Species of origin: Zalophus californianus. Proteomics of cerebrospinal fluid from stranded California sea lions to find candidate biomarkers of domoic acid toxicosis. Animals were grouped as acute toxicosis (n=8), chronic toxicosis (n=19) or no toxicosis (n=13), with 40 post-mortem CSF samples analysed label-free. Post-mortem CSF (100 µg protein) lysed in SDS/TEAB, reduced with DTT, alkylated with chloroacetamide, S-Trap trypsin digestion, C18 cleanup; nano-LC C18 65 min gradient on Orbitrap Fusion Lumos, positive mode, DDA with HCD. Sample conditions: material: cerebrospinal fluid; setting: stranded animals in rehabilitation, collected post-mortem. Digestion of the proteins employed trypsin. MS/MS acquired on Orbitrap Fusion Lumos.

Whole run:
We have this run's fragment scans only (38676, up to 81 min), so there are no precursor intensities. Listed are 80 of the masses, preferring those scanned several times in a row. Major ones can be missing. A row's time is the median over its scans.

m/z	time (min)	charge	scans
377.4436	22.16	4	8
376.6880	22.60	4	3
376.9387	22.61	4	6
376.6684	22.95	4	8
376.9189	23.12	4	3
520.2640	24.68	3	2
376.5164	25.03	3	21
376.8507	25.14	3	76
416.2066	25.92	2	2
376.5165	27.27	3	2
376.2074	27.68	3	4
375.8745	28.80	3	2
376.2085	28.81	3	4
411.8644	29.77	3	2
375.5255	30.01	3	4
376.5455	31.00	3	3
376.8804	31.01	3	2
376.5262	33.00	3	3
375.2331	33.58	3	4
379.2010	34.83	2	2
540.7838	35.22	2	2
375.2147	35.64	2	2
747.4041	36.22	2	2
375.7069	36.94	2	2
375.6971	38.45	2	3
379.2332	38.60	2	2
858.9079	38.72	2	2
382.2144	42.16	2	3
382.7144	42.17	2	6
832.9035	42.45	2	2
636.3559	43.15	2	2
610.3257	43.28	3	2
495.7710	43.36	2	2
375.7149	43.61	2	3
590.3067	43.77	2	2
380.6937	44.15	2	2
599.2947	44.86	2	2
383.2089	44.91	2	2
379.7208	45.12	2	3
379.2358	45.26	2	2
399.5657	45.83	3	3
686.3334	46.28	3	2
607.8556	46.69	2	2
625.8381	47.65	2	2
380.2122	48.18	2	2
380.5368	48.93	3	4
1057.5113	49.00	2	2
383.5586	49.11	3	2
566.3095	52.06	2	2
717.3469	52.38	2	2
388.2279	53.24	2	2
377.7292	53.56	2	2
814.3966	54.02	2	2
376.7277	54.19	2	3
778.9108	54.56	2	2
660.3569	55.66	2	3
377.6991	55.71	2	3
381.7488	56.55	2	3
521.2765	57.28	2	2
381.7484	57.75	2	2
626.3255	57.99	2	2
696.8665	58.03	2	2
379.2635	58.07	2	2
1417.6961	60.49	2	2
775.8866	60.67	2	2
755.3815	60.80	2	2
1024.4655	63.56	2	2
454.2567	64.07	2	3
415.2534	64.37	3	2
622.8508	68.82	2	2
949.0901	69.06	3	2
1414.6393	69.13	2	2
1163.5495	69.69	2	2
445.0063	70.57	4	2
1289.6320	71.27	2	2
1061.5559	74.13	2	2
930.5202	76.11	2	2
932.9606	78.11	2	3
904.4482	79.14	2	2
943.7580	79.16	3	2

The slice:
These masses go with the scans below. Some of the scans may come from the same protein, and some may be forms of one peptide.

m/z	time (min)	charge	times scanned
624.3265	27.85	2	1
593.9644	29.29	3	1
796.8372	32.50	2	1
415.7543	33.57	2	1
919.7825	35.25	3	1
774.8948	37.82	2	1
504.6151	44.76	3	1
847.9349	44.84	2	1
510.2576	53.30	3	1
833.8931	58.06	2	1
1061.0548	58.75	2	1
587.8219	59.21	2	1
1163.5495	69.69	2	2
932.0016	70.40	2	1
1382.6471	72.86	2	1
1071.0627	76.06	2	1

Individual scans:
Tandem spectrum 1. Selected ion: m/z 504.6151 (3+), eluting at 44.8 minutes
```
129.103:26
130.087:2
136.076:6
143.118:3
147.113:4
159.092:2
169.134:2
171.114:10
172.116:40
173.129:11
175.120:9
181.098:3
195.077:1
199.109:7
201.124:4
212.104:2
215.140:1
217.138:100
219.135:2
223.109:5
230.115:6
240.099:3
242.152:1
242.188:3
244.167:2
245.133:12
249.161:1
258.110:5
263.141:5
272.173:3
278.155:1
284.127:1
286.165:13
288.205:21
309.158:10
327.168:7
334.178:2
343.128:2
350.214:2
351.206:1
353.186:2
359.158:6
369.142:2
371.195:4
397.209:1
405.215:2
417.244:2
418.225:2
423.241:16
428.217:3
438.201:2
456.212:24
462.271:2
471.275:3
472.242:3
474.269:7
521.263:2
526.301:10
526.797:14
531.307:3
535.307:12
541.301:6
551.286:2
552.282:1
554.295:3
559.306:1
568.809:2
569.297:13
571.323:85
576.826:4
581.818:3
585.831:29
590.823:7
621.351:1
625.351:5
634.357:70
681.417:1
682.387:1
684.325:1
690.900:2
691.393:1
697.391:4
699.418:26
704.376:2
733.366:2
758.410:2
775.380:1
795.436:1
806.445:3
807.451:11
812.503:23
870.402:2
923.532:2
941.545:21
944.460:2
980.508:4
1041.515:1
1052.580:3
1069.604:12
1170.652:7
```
Peak identities:
175.120 → y1
288.205 → y2
417.244 → y3
474.269 → y4
571.323 → y5
286.165 → y5^2
699.418 → y6
350.214 → y6^2
812.503 → y7
941.545 → y8
471.275 → y8^2
1069.604 → y9
535.307 → y9^2
1170.652 → y10
585.831 → y10^2
634.357 → y11^2
423.241 → y11^3
690.900 → y12^2
245.133 → b2
554.295 → y5-17
682.387 → y6-17
923.532 → y8-18
462.271 → y8-18^2
1052.580 → y9-17
526.301 → y9-18^2
526.797 → y9-17^2
576.826 → y10-18^2
625.351 → y11-18^2
217.138 → a2
171.114 → PT-28 internal
181.098 → PT-18 internal
199.109 → PT internal
212.104 → TQ-18 internal
230.115 → TQ internal
240.099 → QE-18 internal
242.188 → LK internal
258.110 → QE internal
284.127 → PGE internal
309.158 → PTQ-18 internal
327.168 → PTQ internal
353.186 → QEL-18 internal
359.158 → TQE internal
371.195 → QEL internal
397.209 → PGEL internal
456.212 → PTQE internal
472.242 → TQEL internal
569.297 → PTQEL internal
697.391 → PTQELK internal
Match: MIPTQELKPGELR (99%)

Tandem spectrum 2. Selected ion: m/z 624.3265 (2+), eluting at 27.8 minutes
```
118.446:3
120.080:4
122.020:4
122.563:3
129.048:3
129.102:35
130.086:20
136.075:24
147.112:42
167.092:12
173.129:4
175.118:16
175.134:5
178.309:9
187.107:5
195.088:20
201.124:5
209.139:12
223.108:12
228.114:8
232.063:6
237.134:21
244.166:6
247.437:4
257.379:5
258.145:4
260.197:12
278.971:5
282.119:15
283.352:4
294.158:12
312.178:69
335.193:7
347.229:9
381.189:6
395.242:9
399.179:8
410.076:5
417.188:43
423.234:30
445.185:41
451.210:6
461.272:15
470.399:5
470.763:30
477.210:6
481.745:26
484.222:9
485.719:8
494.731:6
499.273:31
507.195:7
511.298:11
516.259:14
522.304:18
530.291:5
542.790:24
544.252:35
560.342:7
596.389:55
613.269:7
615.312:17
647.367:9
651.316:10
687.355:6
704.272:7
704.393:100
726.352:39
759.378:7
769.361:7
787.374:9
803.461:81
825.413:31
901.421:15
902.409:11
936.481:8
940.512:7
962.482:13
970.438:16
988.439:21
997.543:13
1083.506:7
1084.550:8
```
Peak identities:
147.112 → y1
260.197 → y2
347.229 → y3
461.272 → y4
560.342 → y5
647.367 → y6
704.393 → y7
803.461 → y8
940.512 → y9
470.763 → y9^2
997.543 → y10
499.273 → y10^2
542.790 → y11^2
445.185 → b4
544.252 → b5
787.374 → b8
901.421 → b9
451.210 → b9^2
988.439 → b10
494.731 → b10^2
129.102 → y1-18
130.086 → y1-17
769.361 → b8-18
970.438 → b10-18
485.719 → b10-18^2
223.108 → a2
417.188 → a4
516.259 → a5
759.378 → a8
615.312 → parent-18^2
167.092 → GH-28 internal
173.129 → SI-28 internal
187.107 → SV internal
195.088 → GH internal
201.124 → SI internal
209.139 → HV-28 internal
237.134 → HV internal
282.119 → SGH internal
294.158 → GHV internal
381.189 → SGHV internal
136.075 → imm(Y)
Match: YSGHVGSVNSIK (99%)

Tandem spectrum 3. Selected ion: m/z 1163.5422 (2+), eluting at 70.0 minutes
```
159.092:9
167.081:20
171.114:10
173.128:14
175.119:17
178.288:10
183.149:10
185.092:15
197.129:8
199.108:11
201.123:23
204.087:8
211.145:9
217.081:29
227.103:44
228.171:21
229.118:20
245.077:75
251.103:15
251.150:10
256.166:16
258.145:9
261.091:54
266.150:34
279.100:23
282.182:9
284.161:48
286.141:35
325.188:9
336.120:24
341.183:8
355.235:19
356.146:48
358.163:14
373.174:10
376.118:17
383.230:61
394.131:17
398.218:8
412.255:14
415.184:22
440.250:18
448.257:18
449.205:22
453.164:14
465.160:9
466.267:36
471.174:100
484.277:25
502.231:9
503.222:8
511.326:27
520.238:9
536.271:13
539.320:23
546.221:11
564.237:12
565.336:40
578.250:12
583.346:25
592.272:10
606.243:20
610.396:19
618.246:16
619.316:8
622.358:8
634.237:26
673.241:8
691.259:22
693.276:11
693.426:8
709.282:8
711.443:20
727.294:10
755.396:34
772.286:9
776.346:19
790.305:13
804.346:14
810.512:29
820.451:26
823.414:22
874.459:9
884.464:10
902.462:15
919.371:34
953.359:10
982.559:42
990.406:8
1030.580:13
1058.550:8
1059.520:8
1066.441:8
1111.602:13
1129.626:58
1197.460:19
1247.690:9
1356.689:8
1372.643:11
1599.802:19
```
Peak identities:
279.100 → y2
394.131 → y3
564.237 → y5
727.294 → y6
1197.460 → y10
228.171 → b2
412.255 → b4
511.326 → b5
610.396 → b6
711.443 → b7
810.512 → b8
982.559 → b10
1129.626 → b11
1599.802 → b15
261.091 → y2-18
376.118 → y3-18
546.221 → y5-18
709.282 → y6-18
953.359 → y8-18
211.145 → b2-17
693.426 → b7-18
1111.602 → b11-18
258.145 → TVG internal
266.150 → PSV-18 internal
284.161 → PSV internal
286.141 → GLD internal
336.120 → DYG internal
356.146 → PEE internal
358.163 → LDE internal
373.174 → TVGD internal
383.230 → PSVV internal
415.184 → GLDE internal
449.205 → DYGL internal
465.160 → EDYG internal
471.174 → PEED internal
484.277 → PSVVT internal
583.346 → PSVVTV internal
634.237 → PEEDY internal
691.259 → PEEDYG internal
Match: VKPSVVTVGDFPEEDYGLDEM (99%)

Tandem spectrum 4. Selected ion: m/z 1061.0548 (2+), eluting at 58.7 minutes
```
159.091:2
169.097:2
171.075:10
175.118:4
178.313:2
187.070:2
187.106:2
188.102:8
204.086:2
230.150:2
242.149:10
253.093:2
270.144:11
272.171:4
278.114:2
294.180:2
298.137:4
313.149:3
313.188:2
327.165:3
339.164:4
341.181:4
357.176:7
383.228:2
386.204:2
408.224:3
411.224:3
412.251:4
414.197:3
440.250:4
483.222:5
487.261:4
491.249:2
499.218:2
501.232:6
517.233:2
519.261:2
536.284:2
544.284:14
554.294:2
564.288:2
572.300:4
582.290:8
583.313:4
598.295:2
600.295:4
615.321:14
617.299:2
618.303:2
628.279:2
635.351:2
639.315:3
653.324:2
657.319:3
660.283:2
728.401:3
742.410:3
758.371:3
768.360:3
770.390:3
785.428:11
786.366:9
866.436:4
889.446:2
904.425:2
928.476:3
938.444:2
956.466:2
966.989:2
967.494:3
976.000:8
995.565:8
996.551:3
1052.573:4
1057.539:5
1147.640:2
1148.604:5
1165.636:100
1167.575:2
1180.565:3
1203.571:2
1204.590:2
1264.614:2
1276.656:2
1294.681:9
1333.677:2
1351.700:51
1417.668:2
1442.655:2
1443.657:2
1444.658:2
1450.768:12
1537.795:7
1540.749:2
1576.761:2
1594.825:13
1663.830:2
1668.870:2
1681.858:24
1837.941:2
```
Peak identities:
175.118 → y1
487.261 → y5
544.284 → y6
615.321 → y7
728.401 → y8
785.428 → y9
995.565 → y11
1052.573 → y12
1165.636 → y13
583.313 → y13^2
1294.681 → y14
1351.700 → y15
1450.768 → y16
1537.795 → y17
1594.825 → y18
1681.858 → y19
1837.941 → y21
976.000 → y22^2
341.181 → b4
440.250 → b5
770.390 → b9
956.466 → b11
598.295 → y7-17
1147.640 → y13-18
1148.604 → y13-17
1276.656 → y14-18
639.315 → y14-17^2
1333.677 → y15-18
1663.830 → y19-18
966.989 → y22-18^2
967.494 → y22-17^2
653.324 → b8-18
938.444 → b11-18
313.188 → a4
742.410 → a9
928.476 → a11
169.097 → VS-18 internal
171.075 → P[+15.9949]G internal
187.070 → GE internal
187.106 → VS internal
242.149 → GIA internal
270.144 → P[+15.9949]GV internal
313.149 → AGPS internal
357.176 → P[+15.9949]GVS internal
383.228 → LP[+15.9949]GV internal
414.197 → P[+15.9949]GVSG internal
501.232 → P[+15.9949]GVSGS internal
Match: GLP[+15.9949]GVSGSVGEP[+15.9949]GPLGIAGPSGAR (75%) or anything else (25%)

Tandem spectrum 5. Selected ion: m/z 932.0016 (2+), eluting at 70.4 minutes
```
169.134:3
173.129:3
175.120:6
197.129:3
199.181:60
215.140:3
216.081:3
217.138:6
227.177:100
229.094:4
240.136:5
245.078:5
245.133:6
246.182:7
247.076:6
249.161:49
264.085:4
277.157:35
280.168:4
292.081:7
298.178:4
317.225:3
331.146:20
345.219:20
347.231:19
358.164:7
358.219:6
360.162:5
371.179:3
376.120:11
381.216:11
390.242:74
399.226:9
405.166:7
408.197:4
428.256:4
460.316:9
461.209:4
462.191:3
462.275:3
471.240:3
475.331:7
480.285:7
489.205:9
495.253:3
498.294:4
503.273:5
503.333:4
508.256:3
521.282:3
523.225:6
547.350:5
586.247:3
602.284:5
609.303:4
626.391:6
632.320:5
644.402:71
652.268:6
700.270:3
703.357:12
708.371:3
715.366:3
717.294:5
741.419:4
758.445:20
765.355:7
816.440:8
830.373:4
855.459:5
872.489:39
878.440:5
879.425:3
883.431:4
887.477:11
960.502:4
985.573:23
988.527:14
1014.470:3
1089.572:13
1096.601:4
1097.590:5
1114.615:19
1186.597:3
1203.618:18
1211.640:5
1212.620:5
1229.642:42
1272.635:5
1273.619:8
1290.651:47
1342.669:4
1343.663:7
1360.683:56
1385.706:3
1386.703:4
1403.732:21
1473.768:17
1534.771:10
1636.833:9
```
Peak identities:
246.182 → y2
347.231 → y3
460.316 → y4
547.350 → y5
644.402 → y6
758.445 → y7
872.489 → y8
985.573 → y9
1114.615 → y10
1229.642 → y11
1360.683 → y12
1473.768 → y13
1636.833 → y14
227.177 → b2
390.242 → b3
878.440 → b7
626.391 → y6-18
741.419 → y7-17
855.459 → y8-17
1096.601 → y10-18
1097.590 → y10-17
1211.640 → y11-18
1212.620 → y11-17
1342.669 → y12-18
1343.663 → y12-17
199.181 → a2
197.129 → LT-18 internal
215.140 → LT internal
217.138 → IM-28 internal
229.094 → NN internal
245.078 → DE internal
245.133 → IM internal
247.076 → MD internal
249.161 → LY-28 internal
277.157 → LY internal
280.168 → PSL-18 internal
298.178 → PSL internal
358.164 → DEI internal
360.162 → IMD internal
376.120 → MDE internal
399.226 → PSLT internal
408.197 → YIM internal
489.205 → IMDE internal
498.294 → PSLTV internal
521.282 → LYIM internal
523.225 → YIMD internal
Match: ILYIMDEINNPSLTVK (99%)

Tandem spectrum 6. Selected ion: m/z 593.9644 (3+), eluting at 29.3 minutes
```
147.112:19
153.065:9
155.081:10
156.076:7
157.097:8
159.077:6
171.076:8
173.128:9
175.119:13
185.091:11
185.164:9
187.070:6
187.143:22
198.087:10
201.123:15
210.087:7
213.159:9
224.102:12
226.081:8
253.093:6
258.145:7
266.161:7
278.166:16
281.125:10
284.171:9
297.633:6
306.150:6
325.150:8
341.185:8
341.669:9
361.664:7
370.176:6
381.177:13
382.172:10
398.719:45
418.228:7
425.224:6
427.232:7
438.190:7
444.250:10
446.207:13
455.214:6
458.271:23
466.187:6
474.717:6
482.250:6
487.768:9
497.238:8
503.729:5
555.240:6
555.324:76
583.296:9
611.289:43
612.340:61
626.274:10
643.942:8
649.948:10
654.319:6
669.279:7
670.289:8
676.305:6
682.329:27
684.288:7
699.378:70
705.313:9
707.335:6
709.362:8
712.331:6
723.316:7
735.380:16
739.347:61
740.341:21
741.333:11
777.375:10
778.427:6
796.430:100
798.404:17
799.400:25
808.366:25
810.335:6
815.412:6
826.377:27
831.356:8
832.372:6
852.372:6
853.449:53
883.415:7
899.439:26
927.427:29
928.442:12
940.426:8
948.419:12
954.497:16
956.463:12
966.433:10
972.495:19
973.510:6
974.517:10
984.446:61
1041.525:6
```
Peak identities:
175.119 → y1
458.271 → y4
555.324 → y5
278.166 → y5^2
612.340 → y6
699.378 → y7
796.430 → y8
398.719 → y8^2
853.449 → y9
427.232 → y9^2
954.497 → y10
1041.525 → y11
425.224 → b4
482.250 → b5
611.289 → b6
306.150 → b6^2
682.329 → b7
341.669 → b7^2
739.347 → b8
370.176 → b8^2
826.377 → b9
927.427 → b10
984.446 → b11
341.185 → y7-18^2
778.427 → y8-18
418.228 → y9-18^2
297.633 → b6-17^2
361.664 → b8-17^2
808.366 → b9-18
455.214 → b10-18^2
966.433 → b11-18
583.296 → a6
155.081 → GP internal
157.097 → PS-28 internal
159.077 → TG internal
171.076 → P[+15.9949]G internal
185.091 → PS internal
187.070 → GE internal
325.150 → GPP[+15.9949]G internal
Match: RGPNGEAGSTGPSGPP[+15.9949]GLR (70%) or anything else (30%)

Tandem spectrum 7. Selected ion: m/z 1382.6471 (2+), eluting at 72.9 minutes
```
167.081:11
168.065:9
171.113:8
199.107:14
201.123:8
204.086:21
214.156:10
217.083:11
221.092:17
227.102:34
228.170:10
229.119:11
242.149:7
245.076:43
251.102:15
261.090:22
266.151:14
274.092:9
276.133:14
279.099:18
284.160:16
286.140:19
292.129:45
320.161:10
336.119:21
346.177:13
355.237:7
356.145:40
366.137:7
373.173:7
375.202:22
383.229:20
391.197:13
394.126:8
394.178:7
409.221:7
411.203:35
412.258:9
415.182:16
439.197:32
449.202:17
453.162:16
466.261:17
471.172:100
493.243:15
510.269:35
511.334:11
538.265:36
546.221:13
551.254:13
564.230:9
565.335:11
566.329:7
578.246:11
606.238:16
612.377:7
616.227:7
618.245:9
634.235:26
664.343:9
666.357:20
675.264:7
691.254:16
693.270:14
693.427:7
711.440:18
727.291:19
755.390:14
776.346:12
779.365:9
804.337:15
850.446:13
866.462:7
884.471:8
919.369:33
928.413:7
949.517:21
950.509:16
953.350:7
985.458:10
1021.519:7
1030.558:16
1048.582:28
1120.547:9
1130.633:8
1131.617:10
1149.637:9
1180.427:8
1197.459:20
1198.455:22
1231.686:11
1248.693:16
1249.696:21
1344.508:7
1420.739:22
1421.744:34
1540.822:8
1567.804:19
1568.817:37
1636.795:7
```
Relative to scan 3, the neutral mass is about 438.21 Da heavier. Shared peaks include scan 3's y2, y3, y5, y6 and y10. Shifted by that mass: scan 3's b4 to 850.446 (b8 here), b5 to 949.517 (b9 here), b6 to 1048.582 (b10 here), b7 to 1149.637 (b11 here), b10 to 1420.739 (b14 here).
Peak identities:
279.099 → y2
394.126 → y3
564.230 → y5
727.291 → y6
1197.459 → y10
1344.508 → y11
221.092 → b2
292.129 → b3
439.197 → b4
538.265 → b5
666.357 → b6
850.446 → b8
949.517 → b9
1048.582 → b10
1149.637 → b11
1248.693 → b12
1420.739 → b14
1567.804 → b15
261.090 → y2-18
546.221 → y5-18
953.350 → y8-18
1030.558 → b10-18
1131.617 → b11-18
1231.686 → b12-17
1120.547 → b21-18^2
411.203 → a4
510.269 → a5
266.151 → PSV-18 internal
276.133 → GAF internal
284.160 → PSV internal
286.140 → GLD internal
336.119 → DYG internal
356.145 → PEE internal
373.173 → TVGD internal
375.202 → GAFV internal
383.229 → PSVV internal
415.182 → GLDE internal
449.202 → DYGL internal
471.172 → PEED internal
634.235 → PEEDY internal
691.254 → PEEDYG internal
1198.455 → y10 isotope
1249.696 → b12 isotope
1421.744 → b14 isotope
Match: YGAFVKPSVVTVGDFPEEDYGLDEM (99%)

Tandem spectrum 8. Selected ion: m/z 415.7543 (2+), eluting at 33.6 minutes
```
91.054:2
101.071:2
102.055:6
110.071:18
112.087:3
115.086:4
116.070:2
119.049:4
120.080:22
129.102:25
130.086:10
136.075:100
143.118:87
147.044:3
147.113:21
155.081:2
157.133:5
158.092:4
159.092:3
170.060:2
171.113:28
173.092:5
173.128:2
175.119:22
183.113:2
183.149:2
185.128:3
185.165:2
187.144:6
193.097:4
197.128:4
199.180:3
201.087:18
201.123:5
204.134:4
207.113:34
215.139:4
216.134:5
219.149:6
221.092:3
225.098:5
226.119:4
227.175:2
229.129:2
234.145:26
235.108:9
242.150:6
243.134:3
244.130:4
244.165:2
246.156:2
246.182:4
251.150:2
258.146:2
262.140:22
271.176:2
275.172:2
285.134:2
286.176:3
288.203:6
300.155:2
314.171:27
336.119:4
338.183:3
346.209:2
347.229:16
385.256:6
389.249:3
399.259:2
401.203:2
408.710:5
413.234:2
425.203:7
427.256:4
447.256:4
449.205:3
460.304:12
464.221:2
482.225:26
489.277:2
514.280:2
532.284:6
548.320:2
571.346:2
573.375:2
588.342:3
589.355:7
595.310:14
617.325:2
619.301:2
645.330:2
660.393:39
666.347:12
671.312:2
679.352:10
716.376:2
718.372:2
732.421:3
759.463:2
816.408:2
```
Peak identities:
147.113 → y1
234.145 → y2
347.229 → y3
589.355 → y5
660.393 → y6
759.463 → y7
171.113 → b2
242.150 → b3
129.102 → y1-18
130.086 → y1-17
216.134 → y2-18
571.346 → y5-18
286.176 → y5-18^2
143.118 → a2
300.155 → VAE internal
314.171 → AEI internal
427.256 → AEII internal
102.055 → imm(E)
Match: AVAEIISK (99%)

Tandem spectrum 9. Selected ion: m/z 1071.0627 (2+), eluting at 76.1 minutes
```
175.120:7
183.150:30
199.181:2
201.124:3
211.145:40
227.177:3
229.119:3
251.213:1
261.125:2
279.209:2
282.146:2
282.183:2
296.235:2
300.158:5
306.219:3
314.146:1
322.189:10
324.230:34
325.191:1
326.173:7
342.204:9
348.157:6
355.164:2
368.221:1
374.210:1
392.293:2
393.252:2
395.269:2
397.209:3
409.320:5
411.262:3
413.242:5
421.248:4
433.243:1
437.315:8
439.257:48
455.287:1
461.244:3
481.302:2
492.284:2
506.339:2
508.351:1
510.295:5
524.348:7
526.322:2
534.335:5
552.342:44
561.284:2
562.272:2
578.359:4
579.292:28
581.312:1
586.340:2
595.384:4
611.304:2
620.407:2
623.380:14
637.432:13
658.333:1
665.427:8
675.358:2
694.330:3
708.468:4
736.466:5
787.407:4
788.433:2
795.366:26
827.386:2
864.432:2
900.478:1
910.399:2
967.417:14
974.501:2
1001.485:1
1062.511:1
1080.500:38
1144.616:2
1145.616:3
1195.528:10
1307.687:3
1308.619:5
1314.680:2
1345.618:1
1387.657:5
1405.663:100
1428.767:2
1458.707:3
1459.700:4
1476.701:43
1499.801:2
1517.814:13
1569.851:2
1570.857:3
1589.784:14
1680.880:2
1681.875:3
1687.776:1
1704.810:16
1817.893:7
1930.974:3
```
Peak identities:
175.120 → y1
322.189 → y2
579.292 → y4
795.366 → y6
910.399 → y7
967.417 → y8
1080.500 → y9
1195.528 → y10
1308.619 → y11
1405.663 → y12
1476.701 → y13
1589.784 → y14
1704.810 → y15
1817.893 → y16
1930.974 → y17
211.145 → b2
324.230 → b3
437.315 → b4
552.342 → b5
665.427 → b6
736.466 → b7
561.284 → y4-18
1387.657 → y12-18
694.330 → y12-18^2
1687.776 → y15-17
306.219 → b3-18
534.335 → b5-18
183.150 → a2
296.235 → a3
409.320 → a4
524.348 → a5
637.432 → a6
708.468 → a7
199.181 → IL-28 internal
201.124 → LD-28 internal
227.177 → IL internal
229.119 → LD internal
282.183 → IAP internal
300.158 → DIA internal
326.173 → PLD internal
342.204 → ILD internal
395.269 → IAPL internal
397.209 → DIAP internal
413.242 → LDIA internal
439.257 → PILD internal
455.287 → ILDI internal
611.304 → PLDIGD internal
623.380 → PILDIA internal
Match: LPILDIAPLDIGDTDQEFR (99%)

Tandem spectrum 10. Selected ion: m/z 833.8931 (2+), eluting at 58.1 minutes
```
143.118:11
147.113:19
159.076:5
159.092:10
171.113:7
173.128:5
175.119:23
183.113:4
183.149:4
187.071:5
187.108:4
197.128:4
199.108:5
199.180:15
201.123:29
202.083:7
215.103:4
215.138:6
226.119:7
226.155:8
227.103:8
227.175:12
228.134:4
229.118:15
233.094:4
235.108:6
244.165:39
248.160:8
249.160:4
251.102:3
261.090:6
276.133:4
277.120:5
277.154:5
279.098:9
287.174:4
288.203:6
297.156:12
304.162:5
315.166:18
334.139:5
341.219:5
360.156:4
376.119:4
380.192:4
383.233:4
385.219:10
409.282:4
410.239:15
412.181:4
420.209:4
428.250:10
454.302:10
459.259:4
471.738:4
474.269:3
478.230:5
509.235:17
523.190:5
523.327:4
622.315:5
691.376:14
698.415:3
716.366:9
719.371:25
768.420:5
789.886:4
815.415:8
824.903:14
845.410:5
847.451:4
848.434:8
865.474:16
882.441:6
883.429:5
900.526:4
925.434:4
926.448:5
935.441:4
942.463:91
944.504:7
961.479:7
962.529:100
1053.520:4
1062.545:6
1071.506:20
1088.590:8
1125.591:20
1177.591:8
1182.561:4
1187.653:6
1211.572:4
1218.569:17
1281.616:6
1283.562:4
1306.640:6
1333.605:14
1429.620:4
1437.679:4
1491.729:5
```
Peak identities:
175.119 → y1
288.203 → y2
474.269 → y4
716.366 → y6
845.410 → y7
942.463 → y8
471.738 → y8^2
1071.506 → y9
1218.569 → y10
1333.605 → y11
171.113 → b2
925.434 → y8-17
143.118 → a2
Match: GLYDFEPENQGELR (99%)

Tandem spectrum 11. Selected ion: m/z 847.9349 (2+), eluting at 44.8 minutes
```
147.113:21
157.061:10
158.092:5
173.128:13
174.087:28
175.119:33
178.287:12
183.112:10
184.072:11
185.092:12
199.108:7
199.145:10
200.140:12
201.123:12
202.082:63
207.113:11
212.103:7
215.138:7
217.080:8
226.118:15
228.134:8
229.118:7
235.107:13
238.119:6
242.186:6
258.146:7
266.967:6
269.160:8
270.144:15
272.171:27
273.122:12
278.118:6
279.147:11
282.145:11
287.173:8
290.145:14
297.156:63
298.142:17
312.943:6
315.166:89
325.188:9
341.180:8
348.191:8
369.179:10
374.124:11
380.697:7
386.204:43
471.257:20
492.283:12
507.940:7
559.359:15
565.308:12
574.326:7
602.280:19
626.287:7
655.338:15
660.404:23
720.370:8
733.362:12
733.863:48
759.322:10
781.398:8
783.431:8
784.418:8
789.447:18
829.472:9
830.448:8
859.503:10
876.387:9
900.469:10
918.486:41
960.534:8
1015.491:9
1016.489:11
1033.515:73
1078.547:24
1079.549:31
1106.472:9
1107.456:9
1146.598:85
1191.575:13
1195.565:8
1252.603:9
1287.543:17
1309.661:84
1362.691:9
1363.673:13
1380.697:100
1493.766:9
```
Peak identities:
147.113 → y1
559.359 → y5
660.404 → y6
789.447 → y7
918.486 → y8
1033.515 → y9
1146.598 → y10
1309.661 → y11
655.338 → y11^2
1380.697 → y12
202.082 → b2
315.166 → b3
386.204 → b4
900.469 → y8-18
1016.489 → y9-17
1362.691 → y12-18
1363.673 → y12-17
184.072 → b2-18
297.156 → b3-18
298.142 → b3-17
369.179 → b4-17
174.087 → a2
287.173 → a3
173.128 → SI-28 internal
183.112 → SI-18 internal
200.140 → NL-28 internal
201.123 → SI internal
207.113 → AY-28 internal
228.134 → NL internal
229.118 → LD internal
235.107 → AY internal
242.186 → LK internal
273.122 → TGN internal
348.191 → IAY internal
Match: NSIAYLDEETGNLKK (99%)

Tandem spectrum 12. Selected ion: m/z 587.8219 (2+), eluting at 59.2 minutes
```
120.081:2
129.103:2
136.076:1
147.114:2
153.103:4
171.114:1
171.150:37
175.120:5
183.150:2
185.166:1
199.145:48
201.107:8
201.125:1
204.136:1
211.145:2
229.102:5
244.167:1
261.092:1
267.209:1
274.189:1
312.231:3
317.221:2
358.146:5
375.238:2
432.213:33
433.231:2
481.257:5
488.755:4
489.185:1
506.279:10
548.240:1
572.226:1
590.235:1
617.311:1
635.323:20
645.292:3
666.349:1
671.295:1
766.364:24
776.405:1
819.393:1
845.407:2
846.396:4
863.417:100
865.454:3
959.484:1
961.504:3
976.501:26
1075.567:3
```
Peak identities:
175.120 → y1
274.189 → y2
375.238 → y3
506.279 → y4
635.323 → y5
766.364 → y6
863.417 → y7
432.213 → y7^2
976.501 → y8
488.755 → y8^2
1075.567 → y9
199.145 → b2
312.231 → b3
617.311 → y5-18
845.407 → y7-18
846.396 → y7-17
959.484 → y8-17
171.150 → a2
183.150 → LP-28 internal
201.107 → PM-28 internal
201.125 → TV internal
211.145 → LP internal
229.102 → PM internal
261.092 → ME internal
358.146 → PME internal
489.185 → PMEM internal
590.235 → PMEMT internal
Match: VVLPMEMTVR (99%)

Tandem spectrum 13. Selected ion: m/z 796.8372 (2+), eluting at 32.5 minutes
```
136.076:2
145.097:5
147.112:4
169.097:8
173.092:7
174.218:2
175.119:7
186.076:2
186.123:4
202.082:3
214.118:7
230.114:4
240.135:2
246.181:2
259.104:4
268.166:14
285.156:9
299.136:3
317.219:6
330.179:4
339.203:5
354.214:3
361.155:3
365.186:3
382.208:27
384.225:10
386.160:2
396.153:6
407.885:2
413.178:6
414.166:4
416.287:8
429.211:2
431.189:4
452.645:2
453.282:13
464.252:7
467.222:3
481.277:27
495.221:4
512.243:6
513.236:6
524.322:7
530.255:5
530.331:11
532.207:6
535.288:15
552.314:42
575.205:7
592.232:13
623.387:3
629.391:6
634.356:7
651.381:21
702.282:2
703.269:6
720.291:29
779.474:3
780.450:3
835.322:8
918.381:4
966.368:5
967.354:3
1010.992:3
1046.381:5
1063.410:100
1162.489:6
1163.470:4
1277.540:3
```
Peak identities:
175.119 → y1
592.232 → y4
720.291 → y5
835.322 → y6
966.368 → y7
1063.410 → y8
532.207 → y8^2
1162.489 → y9
173.092 → b2
230.114 → b3
431.189 → b5
530.255 → b6
575.205 → y4-17
703.269 → y5-17
1046.381 → y8-17
702.282 → y12-17^2
299.136 → b4-18
413.178 → b5-18
414.166 → b5-17
512.243 → b6-18
513.236 → b6-17
145.097 → a2
186.123 → NV-28 internal
202.082 → SN internal
214.118 → NV internal
259.104 → GSN internal
Match: TAGSNVPMDQPC[+57.0215]C[+57.0215]R (99%)

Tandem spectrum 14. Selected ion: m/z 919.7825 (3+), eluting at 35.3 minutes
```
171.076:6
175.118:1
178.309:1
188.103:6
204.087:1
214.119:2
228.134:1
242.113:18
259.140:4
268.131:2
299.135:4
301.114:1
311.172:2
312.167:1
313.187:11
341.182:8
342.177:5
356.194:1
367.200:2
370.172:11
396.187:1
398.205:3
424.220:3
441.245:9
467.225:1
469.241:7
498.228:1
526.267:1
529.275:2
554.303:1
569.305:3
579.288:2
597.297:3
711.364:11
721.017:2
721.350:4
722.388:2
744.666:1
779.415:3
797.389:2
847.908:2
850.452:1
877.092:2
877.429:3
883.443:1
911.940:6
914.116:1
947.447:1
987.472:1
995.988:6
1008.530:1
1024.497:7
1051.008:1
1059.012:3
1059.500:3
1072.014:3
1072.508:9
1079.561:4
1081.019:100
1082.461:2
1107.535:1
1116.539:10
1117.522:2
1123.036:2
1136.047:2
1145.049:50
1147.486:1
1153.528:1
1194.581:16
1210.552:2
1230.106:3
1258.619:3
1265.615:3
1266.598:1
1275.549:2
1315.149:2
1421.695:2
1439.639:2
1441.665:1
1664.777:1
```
Peak identities:
175.118 → y1
554.303 → y6
722.388 → y8
779.415 → y9
850.452 → y10
1008.530 → y12
1079.561 → y13
1265.615 → y15
711.364 → y16^2
797.389 → y18^2
847.908 → y19^2
911.940 → y21^2
995.988 → y23^2
1024.497 → y24^2
1081.019 → y25^2
1116.539 → y26^2
1145.049 → y27^2
1194.581 → y28^2
1230.106 → y29^2
1258.619 → y30^2
1315.149 → y31^2
877.092 → y31^3
242.113 → b3
299.135 → b4
370.172 → b5
469.241 → b6
526.267 → b7
597.297 → b8
312.167 → y3-17
987.472 → y23-17^2
1072.014 → y25-18^2
1072.508 → y25-17^2
1107.535 → y26-18^2
1136.047 → y27-18^2
579.288 → b8-18
214.119 → a3
342.177 → a5
441.245 → a6
569.305 → a8
914.116 → parent-17^3
171.076 → P[+15.9949]G internal
228.134 → GAV internal
268.131 → P[+15.9949]GP internal
341.182 → P[+15.9949]GAV internal
396.187 → P[+15.9949]GPAG internal
398.205 → P[+15.9949]GAVG internal
467.225 → P[+15.9949]GPAGA internal
877.429 → y31^3 isotope
Match: GAP[+15.9949]GAVGAP[+15.9949]GPAGATGDRGEAGTAGPAGPAGPR (90%)

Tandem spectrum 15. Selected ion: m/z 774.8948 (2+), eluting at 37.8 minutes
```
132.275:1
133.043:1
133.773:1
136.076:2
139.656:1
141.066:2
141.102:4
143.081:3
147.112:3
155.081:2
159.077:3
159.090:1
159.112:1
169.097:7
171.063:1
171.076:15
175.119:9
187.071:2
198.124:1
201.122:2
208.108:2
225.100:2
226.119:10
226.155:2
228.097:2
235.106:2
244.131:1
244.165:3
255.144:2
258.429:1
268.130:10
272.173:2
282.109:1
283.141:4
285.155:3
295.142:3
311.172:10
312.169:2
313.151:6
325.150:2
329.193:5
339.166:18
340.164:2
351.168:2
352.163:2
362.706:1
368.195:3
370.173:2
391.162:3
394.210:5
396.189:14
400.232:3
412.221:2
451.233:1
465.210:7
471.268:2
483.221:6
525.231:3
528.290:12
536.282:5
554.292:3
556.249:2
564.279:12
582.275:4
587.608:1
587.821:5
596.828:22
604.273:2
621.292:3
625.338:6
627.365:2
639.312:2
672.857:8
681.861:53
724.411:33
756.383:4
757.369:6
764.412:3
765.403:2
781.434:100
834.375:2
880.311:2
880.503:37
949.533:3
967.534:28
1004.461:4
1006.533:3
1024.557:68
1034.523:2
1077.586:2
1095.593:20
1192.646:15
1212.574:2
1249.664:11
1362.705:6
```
Peak identities:
175.119 → y1
272.173 → y2
329.193 → y3
400.232 → y4
471.268 → y5
528.290 → y6
724.411 → y8
781.434 → y9
880.503 → y10
967.534 → y11
1024.557 → y12
1095.593 → y13
1192.646 → y14
596.828 → y14^2
1249.664 → y15
625.338 → y15^2
1362.705 → y16
681.861 → y16^2
187.071 → b2
525.231 → b6
255.144 → y2-17
312.169 → y3-17
764.412 → y9-17
949.533 → y11-18
1077.586 → y13-18
587.821 → y14-18^2
672.857 → y16-18^2
282.109 → b3-18
159.077 → a2
141.102 → PA-28 internal
143.081 → AA internal
155.081 → GP internal
169.097 → PA internal
171.076 → P[+15.9949]G internal
226.119 → GPA internal
244.131 → GSV internal
268.130 → P[+15.9949]GP internal
283.141 → GPAG internal
311.172 → GPVG internal
313.151 → PAGS internal
339.166 → P[+15.9949]GPA internal
396.189 → P[+15.9949]GPAG internal
412.221 → PAGSV internal
483.221 → P[+15.9949]GPAGS internal
Match: GEP[+15.9949]GPAGSVGPVGAAGPR (90%)

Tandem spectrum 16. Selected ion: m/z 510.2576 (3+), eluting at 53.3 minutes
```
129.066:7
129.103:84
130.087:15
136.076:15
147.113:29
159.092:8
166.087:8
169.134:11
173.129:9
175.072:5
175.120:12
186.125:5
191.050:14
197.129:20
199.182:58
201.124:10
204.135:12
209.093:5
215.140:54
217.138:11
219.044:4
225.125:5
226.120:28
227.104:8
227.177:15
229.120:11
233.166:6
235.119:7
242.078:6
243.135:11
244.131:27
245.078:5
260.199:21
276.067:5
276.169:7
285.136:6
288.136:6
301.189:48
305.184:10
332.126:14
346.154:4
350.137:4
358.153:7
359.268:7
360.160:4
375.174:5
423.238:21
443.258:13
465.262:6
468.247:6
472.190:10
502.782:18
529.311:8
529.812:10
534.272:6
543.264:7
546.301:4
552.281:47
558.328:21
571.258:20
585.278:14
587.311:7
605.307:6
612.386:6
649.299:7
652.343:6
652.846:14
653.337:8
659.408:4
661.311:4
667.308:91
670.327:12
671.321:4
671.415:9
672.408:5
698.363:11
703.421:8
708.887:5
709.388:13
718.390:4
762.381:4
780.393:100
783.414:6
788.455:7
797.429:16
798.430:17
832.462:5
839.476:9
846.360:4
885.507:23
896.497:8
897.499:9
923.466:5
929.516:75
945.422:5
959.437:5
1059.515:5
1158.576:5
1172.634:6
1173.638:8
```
Peak identities:
147.113 → y1
260.199 → y2
929.516 → y8
465.262 → y8^2
529.311 → y9^2
571.258 → b10^2
129.103 → y1-18
130.087 → y1-17
529.812 → y9^2 isotope
Match: C[+57.0215]SSHKENIQGQLK (45%) or anything else (55%)

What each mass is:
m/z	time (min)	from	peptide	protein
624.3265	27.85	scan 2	YSGHVGSVNSIK	WDR37
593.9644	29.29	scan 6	RGPNGEAGSTGPSGPP[+15.9949]GLR (uncertain)	COL1A2, if the peptide is right
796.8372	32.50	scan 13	TAGSNVPMDQPC[+57.0215]C[+57.0215]R	SH3GL3
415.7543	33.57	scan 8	AVAEIISK	SH3GL3
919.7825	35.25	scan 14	GAP[+15.9949]GAVGAP[+15.9949]GPAGATGDRGEAGTAGPAGPAGPR	COL1A2
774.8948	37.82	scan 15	GEP[+15.9949]GPAGSVGPVGAAGPR	COL1A2
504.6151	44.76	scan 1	MIPTQELKPGELR	COII
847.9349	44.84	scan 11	NSIAYLDEETGNLKK	COL1A2
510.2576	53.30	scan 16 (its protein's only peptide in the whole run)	C[+57.0215]SSHKENIQGQLK (only a guess)	FYCO1, if the peptide is right (rests on one peptide)
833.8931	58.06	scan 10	GLYDFEPENQGELR	SH3GL3
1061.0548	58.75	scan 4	GLP[+15.9949]GVSGSVGEP[+15.9949]GPLGIAGPSGAR (uncertain)	COL1A2, if the peptide is right
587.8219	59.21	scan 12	VVLPMEMTVR	COII
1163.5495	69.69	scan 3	VKPSVVTVGDFPEEDYGLDEM	TBCB
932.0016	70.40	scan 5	ILYIMDEINNPSLTVK	COII
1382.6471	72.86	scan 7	YGAFVKPSVVTVGDFPEEDYGLDEM	TBCB
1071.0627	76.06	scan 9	LPILDIAPLDIGDTDQEFR	COL1A2

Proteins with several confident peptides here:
- Scans 1, 5 and 12: 3 peptides of Cytochrome c oxidase subunit 2 (COII, Q08HL1). These scans cover residues 83-98, 122-134 and 142-151 of its 227 residues.
- Scans 3 and 7: 2 peptides of Tubulin-folding cofactor B (TBCB, A0A6J2EXG6). These scans cover residues 220-244 of its 244 residues.
- Scans 8, 10 and 13: 3 peptides of Endophilin-A3 isoform X1 (SH3GL3, A0A6J2BD46). These scans cover residues 46-53 and 278-305 of its 347 residues.
- Scans 9, 11, 14 and 15: 4 peptides of Collagen alpha-2(I) chain (COL1A2, A0A6J2BEV1). These scans cover residues 677-709, 980-997, 1275-1289 and 1340-1358 of its 1367 residues. Scans 4 and 6 may belong here too.